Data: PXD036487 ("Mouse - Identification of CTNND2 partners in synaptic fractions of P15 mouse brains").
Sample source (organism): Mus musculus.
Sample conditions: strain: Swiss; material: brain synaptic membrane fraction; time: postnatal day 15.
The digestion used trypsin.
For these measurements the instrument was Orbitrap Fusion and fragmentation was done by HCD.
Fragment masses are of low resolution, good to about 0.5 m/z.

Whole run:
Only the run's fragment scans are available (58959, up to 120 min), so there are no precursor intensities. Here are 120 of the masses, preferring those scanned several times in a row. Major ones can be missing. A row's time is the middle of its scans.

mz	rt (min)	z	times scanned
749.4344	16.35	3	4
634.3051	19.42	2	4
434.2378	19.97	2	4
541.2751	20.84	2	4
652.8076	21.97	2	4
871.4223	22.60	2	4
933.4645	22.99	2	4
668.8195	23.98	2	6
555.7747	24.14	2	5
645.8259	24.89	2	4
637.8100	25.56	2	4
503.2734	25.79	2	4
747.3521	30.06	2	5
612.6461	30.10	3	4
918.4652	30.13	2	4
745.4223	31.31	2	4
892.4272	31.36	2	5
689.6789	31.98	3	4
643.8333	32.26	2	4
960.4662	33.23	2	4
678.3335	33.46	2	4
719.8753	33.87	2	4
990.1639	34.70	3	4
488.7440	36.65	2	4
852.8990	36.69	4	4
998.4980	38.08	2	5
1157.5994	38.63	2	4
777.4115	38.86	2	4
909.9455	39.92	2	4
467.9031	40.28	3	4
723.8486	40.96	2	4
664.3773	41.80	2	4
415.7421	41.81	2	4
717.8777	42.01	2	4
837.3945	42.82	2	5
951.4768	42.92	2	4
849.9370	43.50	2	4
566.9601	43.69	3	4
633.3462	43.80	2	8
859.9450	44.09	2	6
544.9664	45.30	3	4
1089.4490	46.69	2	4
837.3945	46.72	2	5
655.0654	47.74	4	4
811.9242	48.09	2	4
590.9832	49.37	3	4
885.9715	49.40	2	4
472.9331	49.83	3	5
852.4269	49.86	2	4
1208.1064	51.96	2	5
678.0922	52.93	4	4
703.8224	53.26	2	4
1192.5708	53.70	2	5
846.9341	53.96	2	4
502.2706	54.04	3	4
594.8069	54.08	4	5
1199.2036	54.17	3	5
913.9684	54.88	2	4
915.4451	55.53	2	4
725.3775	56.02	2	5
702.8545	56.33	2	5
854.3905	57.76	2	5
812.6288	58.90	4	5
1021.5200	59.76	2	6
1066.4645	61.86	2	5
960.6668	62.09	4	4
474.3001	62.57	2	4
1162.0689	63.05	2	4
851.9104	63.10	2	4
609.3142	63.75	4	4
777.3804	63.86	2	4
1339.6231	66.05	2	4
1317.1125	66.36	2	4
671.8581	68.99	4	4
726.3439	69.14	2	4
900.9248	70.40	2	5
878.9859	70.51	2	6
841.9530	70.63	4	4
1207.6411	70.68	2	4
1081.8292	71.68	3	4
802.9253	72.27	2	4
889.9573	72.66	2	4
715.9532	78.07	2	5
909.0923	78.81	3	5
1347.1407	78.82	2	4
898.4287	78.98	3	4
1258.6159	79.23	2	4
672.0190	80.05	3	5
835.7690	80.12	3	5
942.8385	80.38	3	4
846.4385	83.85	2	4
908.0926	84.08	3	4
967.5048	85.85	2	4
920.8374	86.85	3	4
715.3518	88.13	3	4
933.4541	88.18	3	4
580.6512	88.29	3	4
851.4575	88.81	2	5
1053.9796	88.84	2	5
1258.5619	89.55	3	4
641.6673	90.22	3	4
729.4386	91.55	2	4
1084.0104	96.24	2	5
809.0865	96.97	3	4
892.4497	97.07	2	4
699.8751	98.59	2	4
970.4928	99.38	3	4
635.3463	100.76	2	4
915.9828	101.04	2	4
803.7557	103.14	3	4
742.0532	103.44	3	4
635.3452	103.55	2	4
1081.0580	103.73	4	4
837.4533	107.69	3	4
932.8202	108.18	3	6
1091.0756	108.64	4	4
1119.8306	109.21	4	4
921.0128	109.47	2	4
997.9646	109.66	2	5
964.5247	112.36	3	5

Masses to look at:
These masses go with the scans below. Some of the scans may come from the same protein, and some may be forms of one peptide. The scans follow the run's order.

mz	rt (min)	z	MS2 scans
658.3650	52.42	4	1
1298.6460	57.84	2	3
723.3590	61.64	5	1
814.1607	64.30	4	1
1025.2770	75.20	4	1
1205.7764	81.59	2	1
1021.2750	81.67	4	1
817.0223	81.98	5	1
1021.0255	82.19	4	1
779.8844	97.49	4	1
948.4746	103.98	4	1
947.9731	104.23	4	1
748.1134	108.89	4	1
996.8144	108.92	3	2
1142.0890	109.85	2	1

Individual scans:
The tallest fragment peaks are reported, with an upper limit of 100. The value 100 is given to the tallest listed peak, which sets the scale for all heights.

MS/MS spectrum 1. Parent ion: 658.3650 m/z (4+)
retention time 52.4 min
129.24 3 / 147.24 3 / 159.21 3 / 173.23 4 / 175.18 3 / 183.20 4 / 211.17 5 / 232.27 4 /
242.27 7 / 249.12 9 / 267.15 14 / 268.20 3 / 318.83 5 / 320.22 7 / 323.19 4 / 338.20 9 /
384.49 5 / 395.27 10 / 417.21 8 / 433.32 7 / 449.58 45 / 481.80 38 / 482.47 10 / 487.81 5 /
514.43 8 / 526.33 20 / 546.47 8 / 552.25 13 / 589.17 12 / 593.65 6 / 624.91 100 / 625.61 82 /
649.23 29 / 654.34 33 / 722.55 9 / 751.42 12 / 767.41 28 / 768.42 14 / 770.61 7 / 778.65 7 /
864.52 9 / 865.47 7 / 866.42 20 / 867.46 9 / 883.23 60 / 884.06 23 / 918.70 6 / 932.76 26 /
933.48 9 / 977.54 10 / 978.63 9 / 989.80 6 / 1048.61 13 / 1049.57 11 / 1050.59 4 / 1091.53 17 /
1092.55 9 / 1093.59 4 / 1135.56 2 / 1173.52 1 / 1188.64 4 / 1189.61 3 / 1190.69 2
Peak labels: 175.18 = y(1) | 232.27 = y(2) | 395.27 = y(3) | 526.33 = y(4) | 654.34 = y(5) | 767.41 = y(6) | 384.49 = y(6)^2+ | 866.42 = y(7) | 1091.53 = y(9) | 1188.64 = y(10) | 211.17 = b(2) | 649.23 = b(6) | 624.91 = b(13)^2+ | 449.58 = b(14)^3+ | 481.80 = b(15)^3+ | 770.61 = b(16)^2+ | 883.23 = b(18)^2+ | 589.17 = b(18)^3+ | 932.76 = b(19)^2+ | 977.54 = y(8)-17 | 768.42 = y(6) isotope | 867.46 = y(7) isotope | 1092.55 = y(9) isotope | 1189.61 = y(10) isotope
Rank 1: LPPGRKPPGPPPGPPPPQVLQMYGR (0.99)

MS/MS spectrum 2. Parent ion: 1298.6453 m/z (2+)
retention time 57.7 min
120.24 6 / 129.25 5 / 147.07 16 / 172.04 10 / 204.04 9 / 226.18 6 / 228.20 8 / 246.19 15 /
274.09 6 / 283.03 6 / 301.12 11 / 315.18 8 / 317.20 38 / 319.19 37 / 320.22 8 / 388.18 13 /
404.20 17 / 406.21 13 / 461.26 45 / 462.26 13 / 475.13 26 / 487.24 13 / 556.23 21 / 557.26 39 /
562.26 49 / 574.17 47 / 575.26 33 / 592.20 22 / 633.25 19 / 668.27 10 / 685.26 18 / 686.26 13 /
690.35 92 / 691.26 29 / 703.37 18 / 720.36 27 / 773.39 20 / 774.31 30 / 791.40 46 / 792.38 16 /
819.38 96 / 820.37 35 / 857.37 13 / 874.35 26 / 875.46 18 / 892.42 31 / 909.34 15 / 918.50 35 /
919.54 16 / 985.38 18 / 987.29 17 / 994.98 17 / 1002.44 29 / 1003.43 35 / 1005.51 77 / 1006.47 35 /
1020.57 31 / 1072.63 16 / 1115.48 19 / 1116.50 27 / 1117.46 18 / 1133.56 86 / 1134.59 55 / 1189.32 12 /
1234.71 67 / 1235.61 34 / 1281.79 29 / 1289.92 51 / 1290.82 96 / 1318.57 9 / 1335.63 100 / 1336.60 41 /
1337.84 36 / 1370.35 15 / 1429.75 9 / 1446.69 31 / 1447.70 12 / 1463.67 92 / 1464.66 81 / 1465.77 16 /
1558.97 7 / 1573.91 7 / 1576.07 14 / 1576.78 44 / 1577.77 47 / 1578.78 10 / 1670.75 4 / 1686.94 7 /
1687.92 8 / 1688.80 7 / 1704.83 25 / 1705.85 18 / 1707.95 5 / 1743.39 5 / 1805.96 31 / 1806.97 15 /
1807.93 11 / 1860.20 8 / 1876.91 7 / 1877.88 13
Peak labels: 147.07 = y(1) | 246.19 = y(2) | 317.20 = y(3) | 404.20 = y(4) | 461.26 = y(5) | 562.26 = y(6) | 633.25 = y(7) | 690.35 = y(8) | 819.38 = y(9) | 918.50 = y(10) | 1005.51 = y(11) | 1234.71 = y(13) | 1335.63 = y(14) | 668.27 = y(14)^2+ | 1463.67 = y(15) | 1576.78 = y(16) | 1704.83 = y(17) | 1805.96 = y(18) | 1876.91 = y(19) | 172.04 = b(2) | 319.19 = b(3) | 406.21 = b(4) | 592.20 = b(6) | 720.36 = b(7) | 791.40 = b(8) | 892.42 = b(9) | 1020.57 = b(10) | 129.25 = y(1)-18 | 228.20 = y(2)-18 | 1318.57 = y(14)-17 | 1558.97 = y(16)-18 | 1686.94 = y(17)-18 | 1687.92 = y(17)-17 | 301.12 = b(3)-18 | 388.18 = b(4)-18 | 475.13 = b(5)-18 | 574.17 = b(6)-18 | 703.37 = b(7)-17 | 773.39 = b(8)-18 | 774.31 = b(8)-17 | 874.35 = b(9)-18 | 1002.44 = b(10)-18 | 1115.48 = b(11)-18 | 1573.91 = b(15)-18 | 1003.43 = b(10)-17 or y(20)^2+ | 1116.50 = b(11)-17 or y(12)-17 | 1133.56 = y(12) or b(11) | 1446.69 = b(14)-17 or y(15)-17 | 1289.92 = parent-18^2+ | 120.24 = imm F | 462.26 = y(5) isotope | 691.26 = y(8) isotope | 792.38 = b(8) isotope | 820.37 = y(9) isotope | 919.54 = y(10) isotope | 1006.47 = y(11) isotope | 1235.61 = y(13) isotope | 1336.60 = y(14) isotope | 1464.66 = y(15) isotope | 1577.77 = y(16) isotope | 1688.80 = y(17)-17 isotope | 1705.85 = y(17) isotope | 1806.97 = y(18) isotope
Rank 1: NGFSSVQATQLQTTQSVEGATGSAVK (0.99)

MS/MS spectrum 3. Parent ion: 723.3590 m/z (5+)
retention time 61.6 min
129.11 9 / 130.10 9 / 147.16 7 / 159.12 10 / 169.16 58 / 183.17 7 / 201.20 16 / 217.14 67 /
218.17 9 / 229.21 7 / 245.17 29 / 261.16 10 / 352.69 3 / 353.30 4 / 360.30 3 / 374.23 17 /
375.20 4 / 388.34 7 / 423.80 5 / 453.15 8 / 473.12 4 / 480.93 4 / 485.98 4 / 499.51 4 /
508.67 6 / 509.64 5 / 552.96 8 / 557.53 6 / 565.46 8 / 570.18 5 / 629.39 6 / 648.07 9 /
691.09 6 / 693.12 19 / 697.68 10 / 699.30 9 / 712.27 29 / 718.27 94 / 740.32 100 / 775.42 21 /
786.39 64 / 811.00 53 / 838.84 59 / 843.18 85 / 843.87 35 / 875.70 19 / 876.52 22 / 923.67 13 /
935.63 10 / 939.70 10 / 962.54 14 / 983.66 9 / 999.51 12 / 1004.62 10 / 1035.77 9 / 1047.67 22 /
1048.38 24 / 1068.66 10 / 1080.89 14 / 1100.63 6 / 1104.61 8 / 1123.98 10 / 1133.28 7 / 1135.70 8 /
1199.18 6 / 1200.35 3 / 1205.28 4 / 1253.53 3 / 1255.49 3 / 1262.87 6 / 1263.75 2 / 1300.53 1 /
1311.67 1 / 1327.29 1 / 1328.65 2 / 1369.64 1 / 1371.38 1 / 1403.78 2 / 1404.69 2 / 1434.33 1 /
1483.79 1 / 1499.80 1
Peak labels: 147.16 = y(1) | 352.69 = y(6)^2+ | 775.42 = y(7) | 388.34 = y(7)^2+ | 423.80 = y(8)^2+ | 480.93 = y(9)^2+ | 1104.61 = y(11) | 552.96 = y(11)^2+ | 1403.78 = y(13) | 935.63 = y(17)^2+ | 648.07 = y(18)^3+ | 1035.77 = y(19)^2+ | 1135.70 = y(21)^2+ | 923.67 = y(25)^3+ | 1004.62 = y(27)^3+ | 1047.67 = y(28)^3+ | 1123.98 = y(30)^3+ | 245.17 = b(2) | 473.12 = b(4) | 565.46 = b(9)^2+ | 1255.49 = b(21)^2+ | 129.11 = y(1)-18 | 130.10 = y(1)-17 | 712.27 = b(6)-18 | 217.14 = a(2) | 374.23 = y(3) or b(3) | 999.51 = y(10)-18 or b(27)^3+ | 1080.89 = y(29)^3+ or b(29)^3+ | 159.12 = imm W | 1404.69 = y(13) isotope
Rank 1: LMEVEQDQRITAEEAISHEWISGNAASDKNIK (0.99)

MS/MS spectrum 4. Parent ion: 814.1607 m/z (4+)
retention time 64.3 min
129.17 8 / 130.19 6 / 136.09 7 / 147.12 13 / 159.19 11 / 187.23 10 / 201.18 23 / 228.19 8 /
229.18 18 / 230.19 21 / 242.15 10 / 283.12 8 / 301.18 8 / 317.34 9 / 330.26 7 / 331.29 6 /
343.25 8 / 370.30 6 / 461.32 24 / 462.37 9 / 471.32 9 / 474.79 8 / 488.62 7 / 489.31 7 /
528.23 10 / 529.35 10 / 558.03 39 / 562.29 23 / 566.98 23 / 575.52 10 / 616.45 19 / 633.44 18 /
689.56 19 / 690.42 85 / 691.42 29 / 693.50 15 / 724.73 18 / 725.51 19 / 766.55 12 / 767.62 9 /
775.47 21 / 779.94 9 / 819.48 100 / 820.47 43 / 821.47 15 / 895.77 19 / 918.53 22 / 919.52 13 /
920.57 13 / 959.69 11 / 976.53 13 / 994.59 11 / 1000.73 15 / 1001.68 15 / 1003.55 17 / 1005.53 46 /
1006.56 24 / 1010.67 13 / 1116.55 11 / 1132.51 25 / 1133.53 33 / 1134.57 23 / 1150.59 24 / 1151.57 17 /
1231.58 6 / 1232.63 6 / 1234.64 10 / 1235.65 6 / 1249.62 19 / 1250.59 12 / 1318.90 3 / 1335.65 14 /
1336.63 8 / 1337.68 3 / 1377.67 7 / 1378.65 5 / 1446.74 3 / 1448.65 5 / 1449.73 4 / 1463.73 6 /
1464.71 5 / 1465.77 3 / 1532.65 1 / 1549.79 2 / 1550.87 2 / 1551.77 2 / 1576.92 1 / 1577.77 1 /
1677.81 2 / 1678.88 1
Against scan 2, the neutral mass is about 657.34 Da heavier. Recurring here: that scan's y(8), y(9), y(10), y(11), y(13), y(14), y(15) and y(16). Moved by the same mass: scan 2's b(3) to 976.53 (b(9) here), b(6) to 1249.62 (b(12) here), b(7) to 1377.67 (b(13) here), b(8) to 1448.65 (b(14) here), b(9) to 1549.79 (b(15) here).
Peak labels: 147.12 = y(1) | 159.19 = y(3)^2+ | 461.32 = y(5) | 562.29 = y(6) | 633.44 = y(7) | 690.42 = y(8) | 819.48 = y(9) | 918.53 = y(10) | 1005.53 = y(11) | 1133.53 = y(12) | 1234.64 = y(13) | 1335.65 = y(14) | 1463.73 = y(15) | 1576.92 = y(16) | 229.18 = b(2) | 330.26 = b(3) | 529.35 = b(5) | 976.53 = b(9) | 1150.59 = b(11) | 1249.62 = b(12) | 1377.67 = b(13) | 689.56 = b(13)^2+ | 1448.65 = b(14) | 1549.79 = b(15) | 775.47 = b(15)^2+ | 1677.81 = b(16) | 1010.67 = b(19)^2+ | 129.17 = y(1)-18 | 228.19 = y(2)-18 | 1446.74 = y(15)-17 | 779.94 = y(16)-18^2+ | 1132.51 = b(11)-18 | 1231.58 = b(12)-18 | 1001.68 = b(19)-18^2+ | 201.18 = a(2) | 317.34 = y(3) or y(7)^2+ | 616.45 = y(7)-17 or b(12)-18^2+ | 462.37 = y(5) isotope | 691.42 = y(8) isotope | 820.47 = y(9) isotope | 919.52 = y(10) isotope | 1006.56 = y(11) isotope | 1134.57 = y(12) isotope | 1151.57 = b(11) isotope | 1235.65 = y(13) isotope | 1250.59 = b(12) isotope | 1336.63 = y(14) isotope | 1378.65 = b(13) isotope | 1449.73 = b(14) isotope | 1464.71 = y(15) isotope | 1550.87 = b(15) isotope | 1577.77 = y(16) isotope | 1678.88 = b(16) isotope
Rank 1: DLTQAKN[+0.9840]GFSSVQATQLQTTQSVEGATGSAVK (0.95)

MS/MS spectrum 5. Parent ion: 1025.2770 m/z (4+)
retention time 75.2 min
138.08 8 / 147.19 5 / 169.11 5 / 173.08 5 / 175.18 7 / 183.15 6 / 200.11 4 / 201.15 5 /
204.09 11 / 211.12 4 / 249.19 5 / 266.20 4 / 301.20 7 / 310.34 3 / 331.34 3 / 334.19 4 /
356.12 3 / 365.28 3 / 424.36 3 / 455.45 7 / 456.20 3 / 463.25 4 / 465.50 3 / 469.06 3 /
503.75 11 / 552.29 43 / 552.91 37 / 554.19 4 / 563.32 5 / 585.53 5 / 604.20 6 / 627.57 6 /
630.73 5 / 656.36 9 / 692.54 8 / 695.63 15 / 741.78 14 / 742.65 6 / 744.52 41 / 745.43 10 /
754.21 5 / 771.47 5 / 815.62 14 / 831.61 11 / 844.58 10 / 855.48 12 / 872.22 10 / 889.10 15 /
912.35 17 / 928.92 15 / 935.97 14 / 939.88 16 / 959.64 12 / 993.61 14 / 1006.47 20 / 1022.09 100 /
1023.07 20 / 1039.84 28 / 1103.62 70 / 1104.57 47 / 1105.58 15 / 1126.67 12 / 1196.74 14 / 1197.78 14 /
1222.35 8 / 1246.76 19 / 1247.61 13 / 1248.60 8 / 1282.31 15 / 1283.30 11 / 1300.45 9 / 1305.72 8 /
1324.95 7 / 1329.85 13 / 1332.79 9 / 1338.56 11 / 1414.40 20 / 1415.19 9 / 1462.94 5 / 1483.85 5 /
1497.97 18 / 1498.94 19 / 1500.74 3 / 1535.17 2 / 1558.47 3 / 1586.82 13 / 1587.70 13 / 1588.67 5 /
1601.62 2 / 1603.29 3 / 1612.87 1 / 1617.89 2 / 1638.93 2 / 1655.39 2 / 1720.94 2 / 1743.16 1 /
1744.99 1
Peak labels: 147.19 = y(1) | 331.34 = y(3) | 455.45 = y(9)^2+ | 1006.47 = y(10) | 503.75 = y(10)^2+ | 1103.62 = y(11) | 552.29 = y(11)^2+ | 1655.39 = y(32)^2+ | 356.12 = b(3) | 604.20 = b(5) | 554.19 = b(10)^2+ | 692.54 = b(12)^2+ | 741.78 = b(13)^2+ | 815.62 = b(14)^2+ | 872.22 = b(15)^2+ | 935.97 = b(16)^2+ | 1246.76 = b(22)^2+ | 831.61 = b(22)^3+ | 1282.31 = b(23)^2+ | 855.48 = b(23)^3+ | 1332.79 = b(24)^2+ | 1497.97 = b(28)^2+ | 1329.85 = y(14)-17 | 771.47 = b(7)-17 | 1104.57 = y(11) isotope
Rank 1: RQAFTPSSTMM[+15.9949]EVFLQEKPPAVATSTAAPPPPSSPLPSK as its M+1 isotope (0.70); RQAFTPSSTM[+15.9949]MEVFLQEKPPAVATSTAAPPPPSSPLPSK as its M+1 isotope (0.25)

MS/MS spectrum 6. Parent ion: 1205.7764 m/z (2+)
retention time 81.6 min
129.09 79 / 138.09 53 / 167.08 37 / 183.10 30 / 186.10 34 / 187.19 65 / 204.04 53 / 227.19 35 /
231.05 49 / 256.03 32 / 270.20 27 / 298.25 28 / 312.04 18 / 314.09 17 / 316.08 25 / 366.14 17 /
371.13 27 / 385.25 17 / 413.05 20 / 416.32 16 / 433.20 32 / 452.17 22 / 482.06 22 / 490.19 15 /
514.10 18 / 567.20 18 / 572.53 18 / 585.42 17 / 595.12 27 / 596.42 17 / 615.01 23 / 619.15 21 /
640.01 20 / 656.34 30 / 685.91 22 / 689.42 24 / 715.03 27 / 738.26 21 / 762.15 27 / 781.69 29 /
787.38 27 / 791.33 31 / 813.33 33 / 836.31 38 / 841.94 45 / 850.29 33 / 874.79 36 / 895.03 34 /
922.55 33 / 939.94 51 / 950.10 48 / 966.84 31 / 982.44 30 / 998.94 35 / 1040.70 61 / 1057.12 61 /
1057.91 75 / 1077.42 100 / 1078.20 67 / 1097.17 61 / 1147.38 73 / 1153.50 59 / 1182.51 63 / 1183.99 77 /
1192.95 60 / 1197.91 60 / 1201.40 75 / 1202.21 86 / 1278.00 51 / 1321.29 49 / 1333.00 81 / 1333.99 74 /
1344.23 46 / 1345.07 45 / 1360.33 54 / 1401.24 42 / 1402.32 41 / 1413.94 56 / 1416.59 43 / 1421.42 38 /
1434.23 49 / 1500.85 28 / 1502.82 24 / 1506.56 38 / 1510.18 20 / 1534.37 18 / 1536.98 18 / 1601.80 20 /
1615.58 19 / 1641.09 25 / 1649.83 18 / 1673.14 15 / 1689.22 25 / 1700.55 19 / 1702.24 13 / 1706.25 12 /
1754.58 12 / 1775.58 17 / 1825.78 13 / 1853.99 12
Peak labels: nothing assigned
Rank 1: unassigned

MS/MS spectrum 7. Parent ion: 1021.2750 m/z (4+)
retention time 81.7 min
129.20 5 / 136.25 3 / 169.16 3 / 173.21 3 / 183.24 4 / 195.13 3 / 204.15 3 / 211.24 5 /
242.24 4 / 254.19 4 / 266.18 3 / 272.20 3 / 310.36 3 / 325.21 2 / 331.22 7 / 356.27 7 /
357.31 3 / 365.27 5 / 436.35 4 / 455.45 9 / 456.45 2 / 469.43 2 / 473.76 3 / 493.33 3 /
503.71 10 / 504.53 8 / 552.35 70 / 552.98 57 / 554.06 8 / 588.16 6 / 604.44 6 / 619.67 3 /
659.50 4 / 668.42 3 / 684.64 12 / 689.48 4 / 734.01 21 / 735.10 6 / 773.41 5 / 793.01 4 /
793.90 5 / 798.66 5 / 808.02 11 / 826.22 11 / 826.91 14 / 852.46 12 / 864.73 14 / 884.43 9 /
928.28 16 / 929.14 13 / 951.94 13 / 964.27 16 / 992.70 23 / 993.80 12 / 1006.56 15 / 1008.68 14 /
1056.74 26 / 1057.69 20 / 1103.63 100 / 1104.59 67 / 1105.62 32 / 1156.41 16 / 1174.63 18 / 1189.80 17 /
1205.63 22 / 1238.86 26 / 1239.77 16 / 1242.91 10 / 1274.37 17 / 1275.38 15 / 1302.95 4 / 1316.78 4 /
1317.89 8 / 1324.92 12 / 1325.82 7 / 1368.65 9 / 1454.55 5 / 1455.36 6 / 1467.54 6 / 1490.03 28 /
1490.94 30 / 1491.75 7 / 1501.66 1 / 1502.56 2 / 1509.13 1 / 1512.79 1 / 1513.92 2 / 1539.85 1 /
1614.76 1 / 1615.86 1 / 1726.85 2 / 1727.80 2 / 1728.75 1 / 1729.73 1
Peak labels: 331.22 = y(3) | 455.45 = y(9)^2+ | 1006.56 = y(10) | 503.71 = y(10)^2+ | 1103.63 = y(11) | 552.35 = y(11)^2+ | 1174.63 = y(12) | 1242.91 = y(36)^3+ | 1467.54 = b(13) | 1614.76 = b(14) | 808.02 = b(14)^2+ | 864.73 = b(15)^2+ | 1189.80 = b(21)^2+ | 1324.92 = b(24)^2+ | 1490.03 = b(28)^2+ | 928.28 = y(20)-18^2+ or b(16)^2+ | 1368.65 = b(12) or b(25)^2+ | 1104.59 = y(11) isotope | 1615.86 = b(14) isotope
Rank 1: RQ[+0.9840]AFTPSSTMMEVFLQEKPPAVATSTAAPPPPSSPLPSK (0.55); RQAFTPSSTMMEVFLQEKPPAVATSTAAPPPPSSPLPSK as its M+1 isotope (0.10); RQAFTPSSTMMEVFLQ[+0.9840]EKPPAVATSTAAPPPPSSPLPSK (0.05)

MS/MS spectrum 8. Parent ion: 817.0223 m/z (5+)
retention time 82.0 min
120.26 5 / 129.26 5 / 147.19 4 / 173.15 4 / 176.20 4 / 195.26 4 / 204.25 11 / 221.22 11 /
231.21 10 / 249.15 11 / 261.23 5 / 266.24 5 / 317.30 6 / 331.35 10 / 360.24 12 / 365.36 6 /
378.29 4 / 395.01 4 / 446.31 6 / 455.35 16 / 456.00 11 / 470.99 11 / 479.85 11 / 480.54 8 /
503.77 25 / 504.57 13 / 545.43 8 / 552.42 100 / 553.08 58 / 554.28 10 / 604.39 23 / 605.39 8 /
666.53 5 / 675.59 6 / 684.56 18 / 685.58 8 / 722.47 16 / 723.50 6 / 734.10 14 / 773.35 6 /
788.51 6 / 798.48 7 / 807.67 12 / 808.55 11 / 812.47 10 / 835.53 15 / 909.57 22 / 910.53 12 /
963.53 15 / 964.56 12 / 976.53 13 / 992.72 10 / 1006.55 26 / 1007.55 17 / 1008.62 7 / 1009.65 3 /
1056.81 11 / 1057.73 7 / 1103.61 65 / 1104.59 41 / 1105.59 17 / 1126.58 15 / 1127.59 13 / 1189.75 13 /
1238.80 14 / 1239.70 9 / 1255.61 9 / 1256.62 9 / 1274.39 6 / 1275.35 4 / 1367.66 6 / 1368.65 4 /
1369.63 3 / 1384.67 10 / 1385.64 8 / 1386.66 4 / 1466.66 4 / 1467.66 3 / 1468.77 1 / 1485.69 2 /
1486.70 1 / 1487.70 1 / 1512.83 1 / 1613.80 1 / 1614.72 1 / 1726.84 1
Peak labels: 147.19 = y(1) | 331.35 = y(3) | 812.47 = y(8) | 909.57 = y(9) | 455.35 = y(9)^2+ | 1006.55 = y(10) | 503.77 = y(10)^2+ | 1103.61 = y(11) | 552.42 = y(11)^2+ | 604.39 = b(5) | 788.51 = b(7) | 395.01 = b(7)^2+ | 976.53 = b(9) | 1367.66 = b(12) | 684.56 = b(12)^2+ | 1466.66 = b(13) | 734.10 = b(13)^2+ | 1613.80 = b(14) | 807.67 = b(14)^2+ | 1726.84 = b(15) | 992.72 = b(17)^2+ | 1056.81 = b(18)^2+ | 1274.39 = b(23)^2+ | 1238.80 = b(22)^2+ or b(11) | 120.26 = imm F | 605.39 = b(5) isotope | 910.53 = y(9) isotope | 1007.55 = y(10) isotope | 1104.59 = y(11) isotope | 1368.65 = b(12) isotope | 1467.66 = b(13) isotope | 1614.72 = b(14) isotope
Rank 1: RQAFTPSSTMMEVFLQEKPPAVATSTAAPPPPSSPLPSK (0.99)

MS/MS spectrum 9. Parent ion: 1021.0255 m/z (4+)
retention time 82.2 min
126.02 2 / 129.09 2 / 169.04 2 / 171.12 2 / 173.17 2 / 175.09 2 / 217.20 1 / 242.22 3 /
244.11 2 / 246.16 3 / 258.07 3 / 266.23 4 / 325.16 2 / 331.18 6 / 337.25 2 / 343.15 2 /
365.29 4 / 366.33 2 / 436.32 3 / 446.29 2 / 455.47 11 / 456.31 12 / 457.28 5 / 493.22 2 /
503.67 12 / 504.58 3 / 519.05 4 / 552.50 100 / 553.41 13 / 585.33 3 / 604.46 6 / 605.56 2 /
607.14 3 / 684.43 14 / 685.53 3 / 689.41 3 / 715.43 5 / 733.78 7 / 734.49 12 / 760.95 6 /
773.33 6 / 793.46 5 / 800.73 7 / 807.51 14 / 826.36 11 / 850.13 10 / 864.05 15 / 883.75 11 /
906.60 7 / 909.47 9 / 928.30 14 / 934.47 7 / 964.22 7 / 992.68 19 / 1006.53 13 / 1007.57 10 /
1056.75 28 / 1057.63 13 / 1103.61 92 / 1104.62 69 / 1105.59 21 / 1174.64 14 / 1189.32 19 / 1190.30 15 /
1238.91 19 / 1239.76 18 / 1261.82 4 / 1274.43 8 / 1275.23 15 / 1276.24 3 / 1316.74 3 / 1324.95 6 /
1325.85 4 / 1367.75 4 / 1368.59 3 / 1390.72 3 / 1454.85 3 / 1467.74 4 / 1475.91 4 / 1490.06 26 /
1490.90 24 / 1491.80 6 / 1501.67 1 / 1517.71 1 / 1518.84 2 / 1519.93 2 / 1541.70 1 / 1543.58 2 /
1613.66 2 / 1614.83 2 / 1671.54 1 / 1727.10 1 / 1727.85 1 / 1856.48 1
Same neutral mass as scan 8, at another charge and at about the same time. Shared peaks include scan 8's b(23)^2+, y(3), y(9), y(9)^2+, y(10), y(10)^2+, y(11) and y(11)^2+.
Peak labels: 331.18 = y(3) | 715.43 = y(7) | 909.47 = y(9) | 455.47 = y(9)^2+ | 1006.53 = y(10) | 503.67 = y(10)^2+ | 1103.61 = y(11) | 552.50 = y(11)^2+ | 1174.64 = y(12) | 604.46 = b(5) | 1367.75 = b(12) | 733.78 = b(13)^2+ | 1613.66 = b(14) | 807.51 = b(14)^2+ | 864.05 = b(15)^2+ | 992.68 = b(17)^2+ | 1056.75 = b(18)^2+ | 1189.32 = b(21)^2+ | 1238.91 = b(22)^2+ | 826.36 = b(22)^3+ | 1274.43 = b(23)^2+ | 850.13 = b(23)^3+ | 1324.95 = b(24)^2+ | 883.75 = b(24)^3+ | 1490.06 = b(28)^2+ | 684.43 = b(12)^2+ or b(6)-17 | 928.30 = b(16)^2+ or y(20)-18^2+ | 605.56 = b(5) isotope | 1007.57 = y(10) isotope | 1104.62 = y(11) isotope | 1368.59 = b(12) isotope | 1614.83 = b(14) isotope
Rank 1: RQAFTPSSTMMEVFLQEKPPAVATSTAAPPPPSSPLPSK (0.98)

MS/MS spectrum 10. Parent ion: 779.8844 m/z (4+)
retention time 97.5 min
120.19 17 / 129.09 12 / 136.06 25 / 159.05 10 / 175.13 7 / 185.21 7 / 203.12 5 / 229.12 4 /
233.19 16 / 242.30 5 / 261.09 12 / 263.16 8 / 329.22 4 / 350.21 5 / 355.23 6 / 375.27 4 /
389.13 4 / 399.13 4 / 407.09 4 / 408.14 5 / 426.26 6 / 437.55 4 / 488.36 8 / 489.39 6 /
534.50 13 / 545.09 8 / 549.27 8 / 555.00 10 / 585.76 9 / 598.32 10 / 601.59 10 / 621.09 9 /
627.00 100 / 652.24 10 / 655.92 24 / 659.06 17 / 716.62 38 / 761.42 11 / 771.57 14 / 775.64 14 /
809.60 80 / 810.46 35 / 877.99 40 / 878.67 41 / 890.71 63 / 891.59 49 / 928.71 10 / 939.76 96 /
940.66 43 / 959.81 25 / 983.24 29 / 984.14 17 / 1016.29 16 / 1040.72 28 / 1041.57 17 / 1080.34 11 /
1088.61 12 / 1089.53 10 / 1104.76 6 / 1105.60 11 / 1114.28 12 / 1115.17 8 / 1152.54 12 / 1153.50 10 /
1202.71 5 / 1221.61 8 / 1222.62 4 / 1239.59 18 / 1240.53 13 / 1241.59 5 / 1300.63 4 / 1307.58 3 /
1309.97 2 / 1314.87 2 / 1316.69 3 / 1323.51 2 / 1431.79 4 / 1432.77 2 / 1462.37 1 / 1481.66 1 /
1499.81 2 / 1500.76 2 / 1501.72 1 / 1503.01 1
Peak labels: 175.13 = y(1) | 375.27 = y(3) | 488.36 = y(4) | 437.55 = y(8)^2+ | 1088.61 = y(10) | 545.09 = y(10)^2+ | 601.59 = y(11)^2+ | 1316.69 = y(12) | 659.06 = y(12)^2+ | 1431.79 = y(13) | 716.62 = y(13)^2+ | 809.60 = y(14)^2+ | 939.76 = y(16)^2+ | 627.00 = y(16)^3+ | 983.24 = y(17)^2+ | 655.92 = y(17)^3+ | 1040.72 = y(18)^2+ | 1114.28 = y(19)^2+ | 878.67 = y(22)^3+ | 355.23 = b(3) | 426.26 = b(4) | 598.32 = b(6) | 761.42 = b(7) | 1152.54 = b(10) | 1239.59 = b(11) | 1499.81 = b(13) | 1221.61 = b(11)-18 | 890.71 = y(15)^2+ or b(8) | 775.64 = parent-18^4+ | 120.19 = imm F | 136.06 = imm Y | 159.05 = imm W | 1153.50 = b(10) isotope | 1240.53 = b(11) isotope | 1432.77 = y(13) isotope | 1500.76 = b(13) isotope
Rank 1: KILAGDYEFDSPYWDDISQAAKDLVTR (0.99)

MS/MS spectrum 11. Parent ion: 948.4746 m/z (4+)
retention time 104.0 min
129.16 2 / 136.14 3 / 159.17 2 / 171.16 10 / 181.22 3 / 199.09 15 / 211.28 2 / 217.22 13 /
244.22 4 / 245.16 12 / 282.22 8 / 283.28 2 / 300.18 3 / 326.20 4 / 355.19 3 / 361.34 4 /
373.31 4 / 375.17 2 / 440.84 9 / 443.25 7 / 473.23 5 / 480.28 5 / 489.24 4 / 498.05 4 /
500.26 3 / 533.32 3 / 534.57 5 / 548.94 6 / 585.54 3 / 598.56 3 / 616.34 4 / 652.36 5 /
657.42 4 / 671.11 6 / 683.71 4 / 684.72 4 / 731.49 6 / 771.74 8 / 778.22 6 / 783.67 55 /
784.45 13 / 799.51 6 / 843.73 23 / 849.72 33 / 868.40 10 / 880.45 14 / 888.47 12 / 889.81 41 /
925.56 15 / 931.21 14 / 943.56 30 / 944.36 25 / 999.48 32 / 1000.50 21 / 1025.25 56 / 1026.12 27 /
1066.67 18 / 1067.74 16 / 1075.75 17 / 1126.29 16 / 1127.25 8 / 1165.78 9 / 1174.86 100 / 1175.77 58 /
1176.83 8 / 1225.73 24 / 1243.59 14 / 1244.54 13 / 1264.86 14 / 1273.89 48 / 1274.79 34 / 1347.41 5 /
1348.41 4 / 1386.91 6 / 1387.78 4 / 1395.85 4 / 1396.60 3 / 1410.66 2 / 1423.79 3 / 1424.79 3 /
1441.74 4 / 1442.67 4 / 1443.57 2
Peak labels: 361.34 = y(3) | 181.22 = y(3)^2+ | 533.32 = y(5) | 880.45 = y(8) | 440.84 = y(8)^2+ | 1025.25 = y(20)^2+ | 1075.75 = y(21)^2+ | 1126.29 = y(22)^2+ | 1174.86 = y(23)^2+ | 1273.89 = y(25)^2+ | 849.72 = y(25)^3+ | 1347.41 = y(26)^2+ | 1395.85 = y(27)^2+ | 931.21 = y(27)^3+ | 245.16 = b(2) | 473.23 = b(4) | 799.51 = b(6) | 999.48 = b(8) | 1243.59 = b(10) | 1441.74 = b(12) | 129.16 = y(1)-18 | 1066.67 = y(21)-18^2+ | 1165.78 = y(23)-18^2+ | 1264.86 = y(25)-18^2+ | 868.40 = b(7)-18 | 1423.79 = b(12)-18 | 217.22 = a(2) | 783.67 = y(23)^3+ or y(7) | 943.56 = parent-18^4+ | 136.14 = imm Y | 1000.50 = b(8) isotope | 1244.54 = b(10) isotope | 1442.67 = b(12) isotope
Rank 1: FPLDYYSIPFPTPTTPLTGRDGSLASNPYSGDLTK as its M+2 isotope (0.85)

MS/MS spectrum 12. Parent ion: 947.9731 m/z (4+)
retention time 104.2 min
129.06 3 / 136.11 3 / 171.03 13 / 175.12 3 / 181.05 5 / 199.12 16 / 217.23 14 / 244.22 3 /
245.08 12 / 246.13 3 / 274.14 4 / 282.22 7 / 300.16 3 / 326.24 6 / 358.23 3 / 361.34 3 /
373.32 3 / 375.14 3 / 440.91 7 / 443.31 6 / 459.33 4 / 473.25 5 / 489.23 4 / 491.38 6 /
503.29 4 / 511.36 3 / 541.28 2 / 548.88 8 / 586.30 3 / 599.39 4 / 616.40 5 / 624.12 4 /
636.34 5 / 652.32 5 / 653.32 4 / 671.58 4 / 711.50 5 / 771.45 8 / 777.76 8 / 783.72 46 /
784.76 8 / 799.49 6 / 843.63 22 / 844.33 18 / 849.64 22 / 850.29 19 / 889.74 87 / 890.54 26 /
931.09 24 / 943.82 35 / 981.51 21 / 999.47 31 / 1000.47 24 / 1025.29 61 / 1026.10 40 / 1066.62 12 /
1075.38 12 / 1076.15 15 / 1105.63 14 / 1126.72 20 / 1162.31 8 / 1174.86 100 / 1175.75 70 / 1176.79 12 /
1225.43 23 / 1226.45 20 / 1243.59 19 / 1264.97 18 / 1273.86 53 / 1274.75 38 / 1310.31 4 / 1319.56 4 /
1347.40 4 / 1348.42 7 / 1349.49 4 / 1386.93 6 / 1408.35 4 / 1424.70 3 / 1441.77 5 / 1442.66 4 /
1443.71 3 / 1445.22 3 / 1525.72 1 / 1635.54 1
Peak labels: 361.34 = y(3) | 440.91 = y(8)^2+ | 541.28 = y(10)^2+ | 1025.29 = y(20)^2+ | 1075.38 = y(21)^2+ | 1174.86 = y(23)^2+ | 1225.43 = y(24)^2+ | 1273.86 = y(25)^2+ | 849.64 = y(25)^3+ | 1347.40 = y(26)^2+ | 931.09 = y(27)^3+ | 245.08 = b(2) | 358.23 = b(3) | 473.25 = b(4) | 636.34 = b(5) | 799.49 = b(6) | 999.47 = b(8) | 1243.59 = b(10) | 1441.77 = b(12) | 129.06 = y(1)-18 | 459.33 = y(4)-17 | 1066.62 = y(21)-18^2+ | 843.63 = y(25)-18^3+ | 981.51 = b(8)-18 | 1310.31 = b(24)-18^2+ | 217.23 = a(2) | 777.76 = y(23)-18^3+ or y(23)-17^3+ | 783.72 = y(23)^3+ or y(7) | 1264.97 = y(25)-18^2+ or y(25)-17^2+ | 943.82 = parent-18^4+ | 136.11 = imm Y | 1000.47 = b(8) isotope | 1442.66 = b(12) isotope
Rank 1: FPLDYYSIPFPTPTTPLTGRDGSLASNPYSGDLTK (0.99)

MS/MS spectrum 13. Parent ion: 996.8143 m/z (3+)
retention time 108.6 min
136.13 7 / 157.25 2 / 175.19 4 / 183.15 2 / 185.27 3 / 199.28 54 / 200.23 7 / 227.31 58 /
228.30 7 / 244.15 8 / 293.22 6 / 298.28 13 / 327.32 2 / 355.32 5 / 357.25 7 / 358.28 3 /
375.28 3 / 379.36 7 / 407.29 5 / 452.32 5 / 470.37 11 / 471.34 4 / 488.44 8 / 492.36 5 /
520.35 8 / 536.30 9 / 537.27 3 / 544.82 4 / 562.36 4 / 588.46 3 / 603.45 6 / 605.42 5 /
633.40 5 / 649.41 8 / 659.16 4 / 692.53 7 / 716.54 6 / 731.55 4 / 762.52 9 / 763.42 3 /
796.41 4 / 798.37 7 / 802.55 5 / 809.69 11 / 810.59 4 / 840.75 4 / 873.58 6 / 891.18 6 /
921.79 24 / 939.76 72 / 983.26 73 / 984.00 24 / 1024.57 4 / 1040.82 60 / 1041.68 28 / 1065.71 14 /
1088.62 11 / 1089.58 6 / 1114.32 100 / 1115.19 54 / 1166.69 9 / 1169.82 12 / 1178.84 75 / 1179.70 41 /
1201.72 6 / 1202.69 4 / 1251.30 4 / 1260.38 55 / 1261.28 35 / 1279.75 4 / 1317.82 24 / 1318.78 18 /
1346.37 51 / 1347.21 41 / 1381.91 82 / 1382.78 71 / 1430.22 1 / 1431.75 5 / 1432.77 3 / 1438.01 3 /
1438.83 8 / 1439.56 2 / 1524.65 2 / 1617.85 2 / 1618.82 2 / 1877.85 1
Compared with scan 10, the neutral mass is about 128.09 Da lighter. The peaks in common include that scan's y(12)^2+, y(13), y(13)^2+, y(14)^2+, y(16)^2+, y(17)^2+, y(18)^2+ and y(19)^2+. Shifted by that mass: that scan's b(3) to 227.31 (b(2) here), b(4) to 298.28 (b(3) here), b(6) to 470.37 (b(5) here), b(7) to 633.40 (b(6) here), b(10) to 1024.57 (b(9) here).
Peak labels: 175.19 = y(1) | 375.28 = y(3) | 488.44 = y(4) | 603.45 = y(5) | 731.55 = y(6) | 802.55 = y(7) | 873.58 = y(8) | 1088.62 = y(10) | 1201.72 = y(11) | 659.16 = y(12)^2+ | 1431.75 = y(13) | 716.54 = y(13)^2+ | 1617.85 = y(14) | 809.69 = y(14)^2+ | 891.18 = y(15)^2+ | 1877.85 = y(16) | 939.76 = y(16)^2+ | 983.26 = y(17)^2+ | 1040.82 = y(18)^2+ | 1114.32 = y(19)^2+ | 1178.84 = y(20)^2+ | 1260.38 = y(21)^2+ | 1317.82 = y(22)^2+ | 1346.37 = y(23)^2+ | 1381.91 = y(24)^2+ | 921.79 = y(24)^3+ | 227.31 = b(2) | 298.28 = b(3) | 355.32 = b(4) | 470.37 = b(5) | 633.40 = b(6) | 762.52 = b(7) | 1024.57 = b(9) | 157.25 = y(1)-18 | 357.25 = y(3)-18 | 1169.82 = y(20)-18^2+ | 452.32 = b(5)-18 | 199.28 = a(2) | 327.32 = a(4) | 136.13 = imm Y | 763.42 = b(7) isotope | 1089.58 = y(10) isotope | 1202.69 = y(11) isotope | 1432.77 = y(13) isotope | 1618.82 = y(14) isotope
Rank 1: ILAGDYEFDSPYWDDISQAAKDLVTR (0.99)

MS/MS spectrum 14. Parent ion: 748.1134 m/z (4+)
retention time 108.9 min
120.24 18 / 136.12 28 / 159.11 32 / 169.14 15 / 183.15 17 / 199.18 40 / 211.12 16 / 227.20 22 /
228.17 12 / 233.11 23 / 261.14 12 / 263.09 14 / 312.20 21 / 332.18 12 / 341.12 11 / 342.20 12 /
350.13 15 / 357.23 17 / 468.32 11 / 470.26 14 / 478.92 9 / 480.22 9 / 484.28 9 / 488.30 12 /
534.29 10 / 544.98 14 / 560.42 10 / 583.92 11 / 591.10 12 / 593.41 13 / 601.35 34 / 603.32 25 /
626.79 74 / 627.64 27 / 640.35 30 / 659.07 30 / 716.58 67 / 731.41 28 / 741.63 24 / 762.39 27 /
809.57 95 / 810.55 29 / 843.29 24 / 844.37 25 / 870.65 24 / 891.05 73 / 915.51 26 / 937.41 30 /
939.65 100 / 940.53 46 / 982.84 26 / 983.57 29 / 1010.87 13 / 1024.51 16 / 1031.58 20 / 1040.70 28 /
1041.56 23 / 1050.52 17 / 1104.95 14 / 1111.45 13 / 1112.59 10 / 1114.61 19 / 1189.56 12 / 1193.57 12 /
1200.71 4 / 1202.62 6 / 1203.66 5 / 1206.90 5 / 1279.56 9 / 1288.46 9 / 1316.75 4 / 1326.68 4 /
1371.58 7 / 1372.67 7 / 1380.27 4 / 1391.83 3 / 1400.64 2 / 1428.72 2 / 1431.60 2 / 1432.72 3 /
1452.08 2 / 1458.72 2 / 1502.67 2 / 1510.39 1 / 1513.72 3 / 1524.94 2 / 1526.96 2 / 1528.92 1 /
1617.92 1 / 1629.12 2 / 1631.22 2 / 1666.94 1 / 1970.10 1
Peak labels: 488.30 = y(4) | 603.32 = y(5) | 731.41 = y(6) | 544.98 = y(10)^2+ | 601.35 = y(11)^2+ | 1316.75 = y(12) | 659.07 = y(12)^2+ | 1431.60 = y(13) | 716.58 = y(13)^2+ | 1617.92 = y(14) | 809.57 = y(14)^2+ | 891.05 = y(15)^2+ | 939.65 = y(16)^2+ | 626.79 = y(16)^3+ | 982.84 = y(17)^2+ | 1040.70 = y(18)^2+ | 227.20 = b(2) | 470.26 = b(5) | 762.39 = b(7) | 1024.51 = b(9) | 1111.45 = b(10) | 1371.58 = b(12) | 1193.57 = b(21)^2+ | 357.23 = y(3)-18 | 1031.58 = y(18)-18^2+ | 1372.67 = y(24)-18^2+ | 199.18 = a(2) | 120.24 = imm F | 136.12 = imm Y | 159.11 = imm W | 1112.59 = b(10) isotope
Rank 1: ILAGDYEFDSPYWDDISQAAKDLVTR as its M+1 isotope (0.99)

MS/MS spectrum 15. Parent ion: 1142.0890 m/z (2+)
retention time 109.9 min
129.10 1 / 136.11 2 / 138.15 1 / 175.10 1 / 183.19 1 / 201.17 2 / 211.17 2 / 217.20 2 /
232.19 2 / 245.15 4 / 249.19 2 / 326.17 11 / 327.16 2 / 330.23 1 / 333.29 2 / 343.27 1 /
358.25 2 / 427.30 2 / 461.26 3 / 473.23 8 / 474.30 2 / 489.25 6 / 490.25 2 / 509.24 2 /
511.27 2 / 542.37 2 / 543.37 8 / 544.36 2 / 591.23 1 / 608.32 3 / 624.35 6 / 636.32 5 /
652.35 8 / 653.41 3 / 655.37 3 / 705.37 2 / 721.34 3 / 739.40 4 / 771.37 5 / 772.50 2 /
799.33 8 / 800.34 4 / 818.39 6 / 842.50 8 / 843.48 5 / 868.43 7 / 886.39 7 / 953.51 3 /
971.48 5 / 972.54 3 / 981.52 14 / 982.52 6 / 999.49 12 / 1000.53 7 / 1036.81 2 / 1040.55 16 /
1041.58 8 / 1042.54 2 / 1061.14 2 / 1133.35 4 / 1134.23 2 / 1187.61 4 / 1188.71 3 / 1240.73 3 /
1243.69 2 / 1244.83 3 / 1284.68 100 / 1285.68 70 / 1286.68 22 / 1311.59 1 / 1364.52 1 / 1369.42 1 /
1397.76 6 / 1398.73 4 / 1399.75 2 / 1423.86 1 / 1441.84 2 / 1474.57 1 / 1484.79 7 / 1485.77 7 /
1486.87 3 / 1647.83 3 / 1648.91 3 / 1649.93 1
Relative to scan 12, the neutral mass is about 1505.70 Da lighter. Recurring here: scan 12's b(2), b(3), b(4), b(5), b(6), b(8) and b(10).
Peak labels: 175.10 = y(1) | 543.37 = y(5) | 842.50 = y(8) | 1040.55 = y(10) | 1187.61 = y(11) | 1284.68 = y(12) | 1397.76 = y(13) | 1484.79 = y(14) | 1647.83 = y(15) | 245.15 = b(2) | 358.25 = b(3) | 473.23 = b(4) | 636.32 = b(5) | 799.33 = b(6) | 886.39 = b(7) | 999.49 = b(8) | 1243.69 = b(10) | 868.43 = b(7)-18 | 981.52 = b(8)-18 | 217.20 = a(2) | 330.23 = a(3) | 608.32 = a(5) | 771.37 = a(6) | 971.48 = a(8) | 136.11 = imm Y | 474.30 = b(4) isotope | 544.36 = y(5) isotope | 800.34 = b(6) isotope | 843.48 = y(8) isotope | 982.52 = b(8)-18 isotope | 1000.53 = b(8) isotope | 1041.58 = y(10) isotope | 1188.71 = y(11) isotope | 1285.68 = y(12) isotope | 1398.73 = y(13) isotope | 1485.77 = y(14) isotope | 1648.91 = y(15) isotope
Rank 1: FPLDYYSIPFPTPTTPLTGR (0.99)

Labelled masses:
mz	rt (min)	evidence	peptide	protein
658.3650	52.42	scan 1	LPPGRKPPGPPPGPPPPQVLQMYGR	Wbp11
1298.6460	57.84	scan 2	NGFSSVQATQLQTTQSVEGATGSAVK	Ubap2l
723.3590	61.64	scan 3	LMEVEQDQRITAEEAISHEWISGNAASDKNIK	Camkv
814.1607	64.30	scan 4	DLTQAKN[+0.9840]GFSSVQATQLQTTQSVEGATGSAVK	Ubap2l
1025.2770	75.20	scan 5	RQAFTPSSTMM[+15.9949]EVFLQEKPPAVATSTAAPPPPSSPLPSK as its M+1 isotope (site uncertain)	Ubap2l
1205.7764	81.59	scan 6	not assigned	-
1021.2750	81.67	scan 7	RQ[+0.9840]AFTPSSTMMEVFLQEKPPAVATSTAAPPPPSSPLPSK (uncertain)	Ubap2l, if the peptide is right
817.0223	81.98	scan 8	RQAFTPSSTMMEVFLQEKPPAVATSTAAPPPPSSPLPSK	Ubap2l
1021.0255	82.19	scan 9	RQAFTPSSTMMEVFLQEKPPAVATSTAAPPPPSSPLPSK	Ubap2l
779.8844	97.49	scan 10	KILAGDYEFDSPYWDDISQAAKDLVTR	Camkv
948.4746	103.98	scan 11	FPLDYYSIPFPTPTTPLTGRDGSLASNPYSGDLTK as its M+2 isotope	Ubap2l
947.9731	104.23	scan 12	FPLDYYSIPFPTPTTPLTGRDGSLASNPYSGDLTK	Ubap2l
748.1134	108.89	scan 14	ILAGDYEFDSPYWDDISQAAKDLVTR as its M+1 isotope	Camkv
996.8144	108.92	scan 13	ILAGDYEFDSPYWDDISQAAKDLVTR	Camkv
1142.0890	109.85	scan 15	FPLDYYSIPFPTPTTPLTGR	Ubap2l

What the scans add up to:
- Scans 2, 4, 5, 8, 9, 11, 12 and 15: 5 peptides of Ubiquitin-associated protein 2-like (Ubap2l, Q80X50). These scans cover residues 441-479, 633-664 and 850-884 of its 1107 residues. Scan 7 may belong here too.
- Scans 3, 10, 13 and 14: 3 peptides of CaM kinase-like vesicle-associated protein (Camkv, Q3UHL1). These scans cover residues 239-297 of its 512 residues.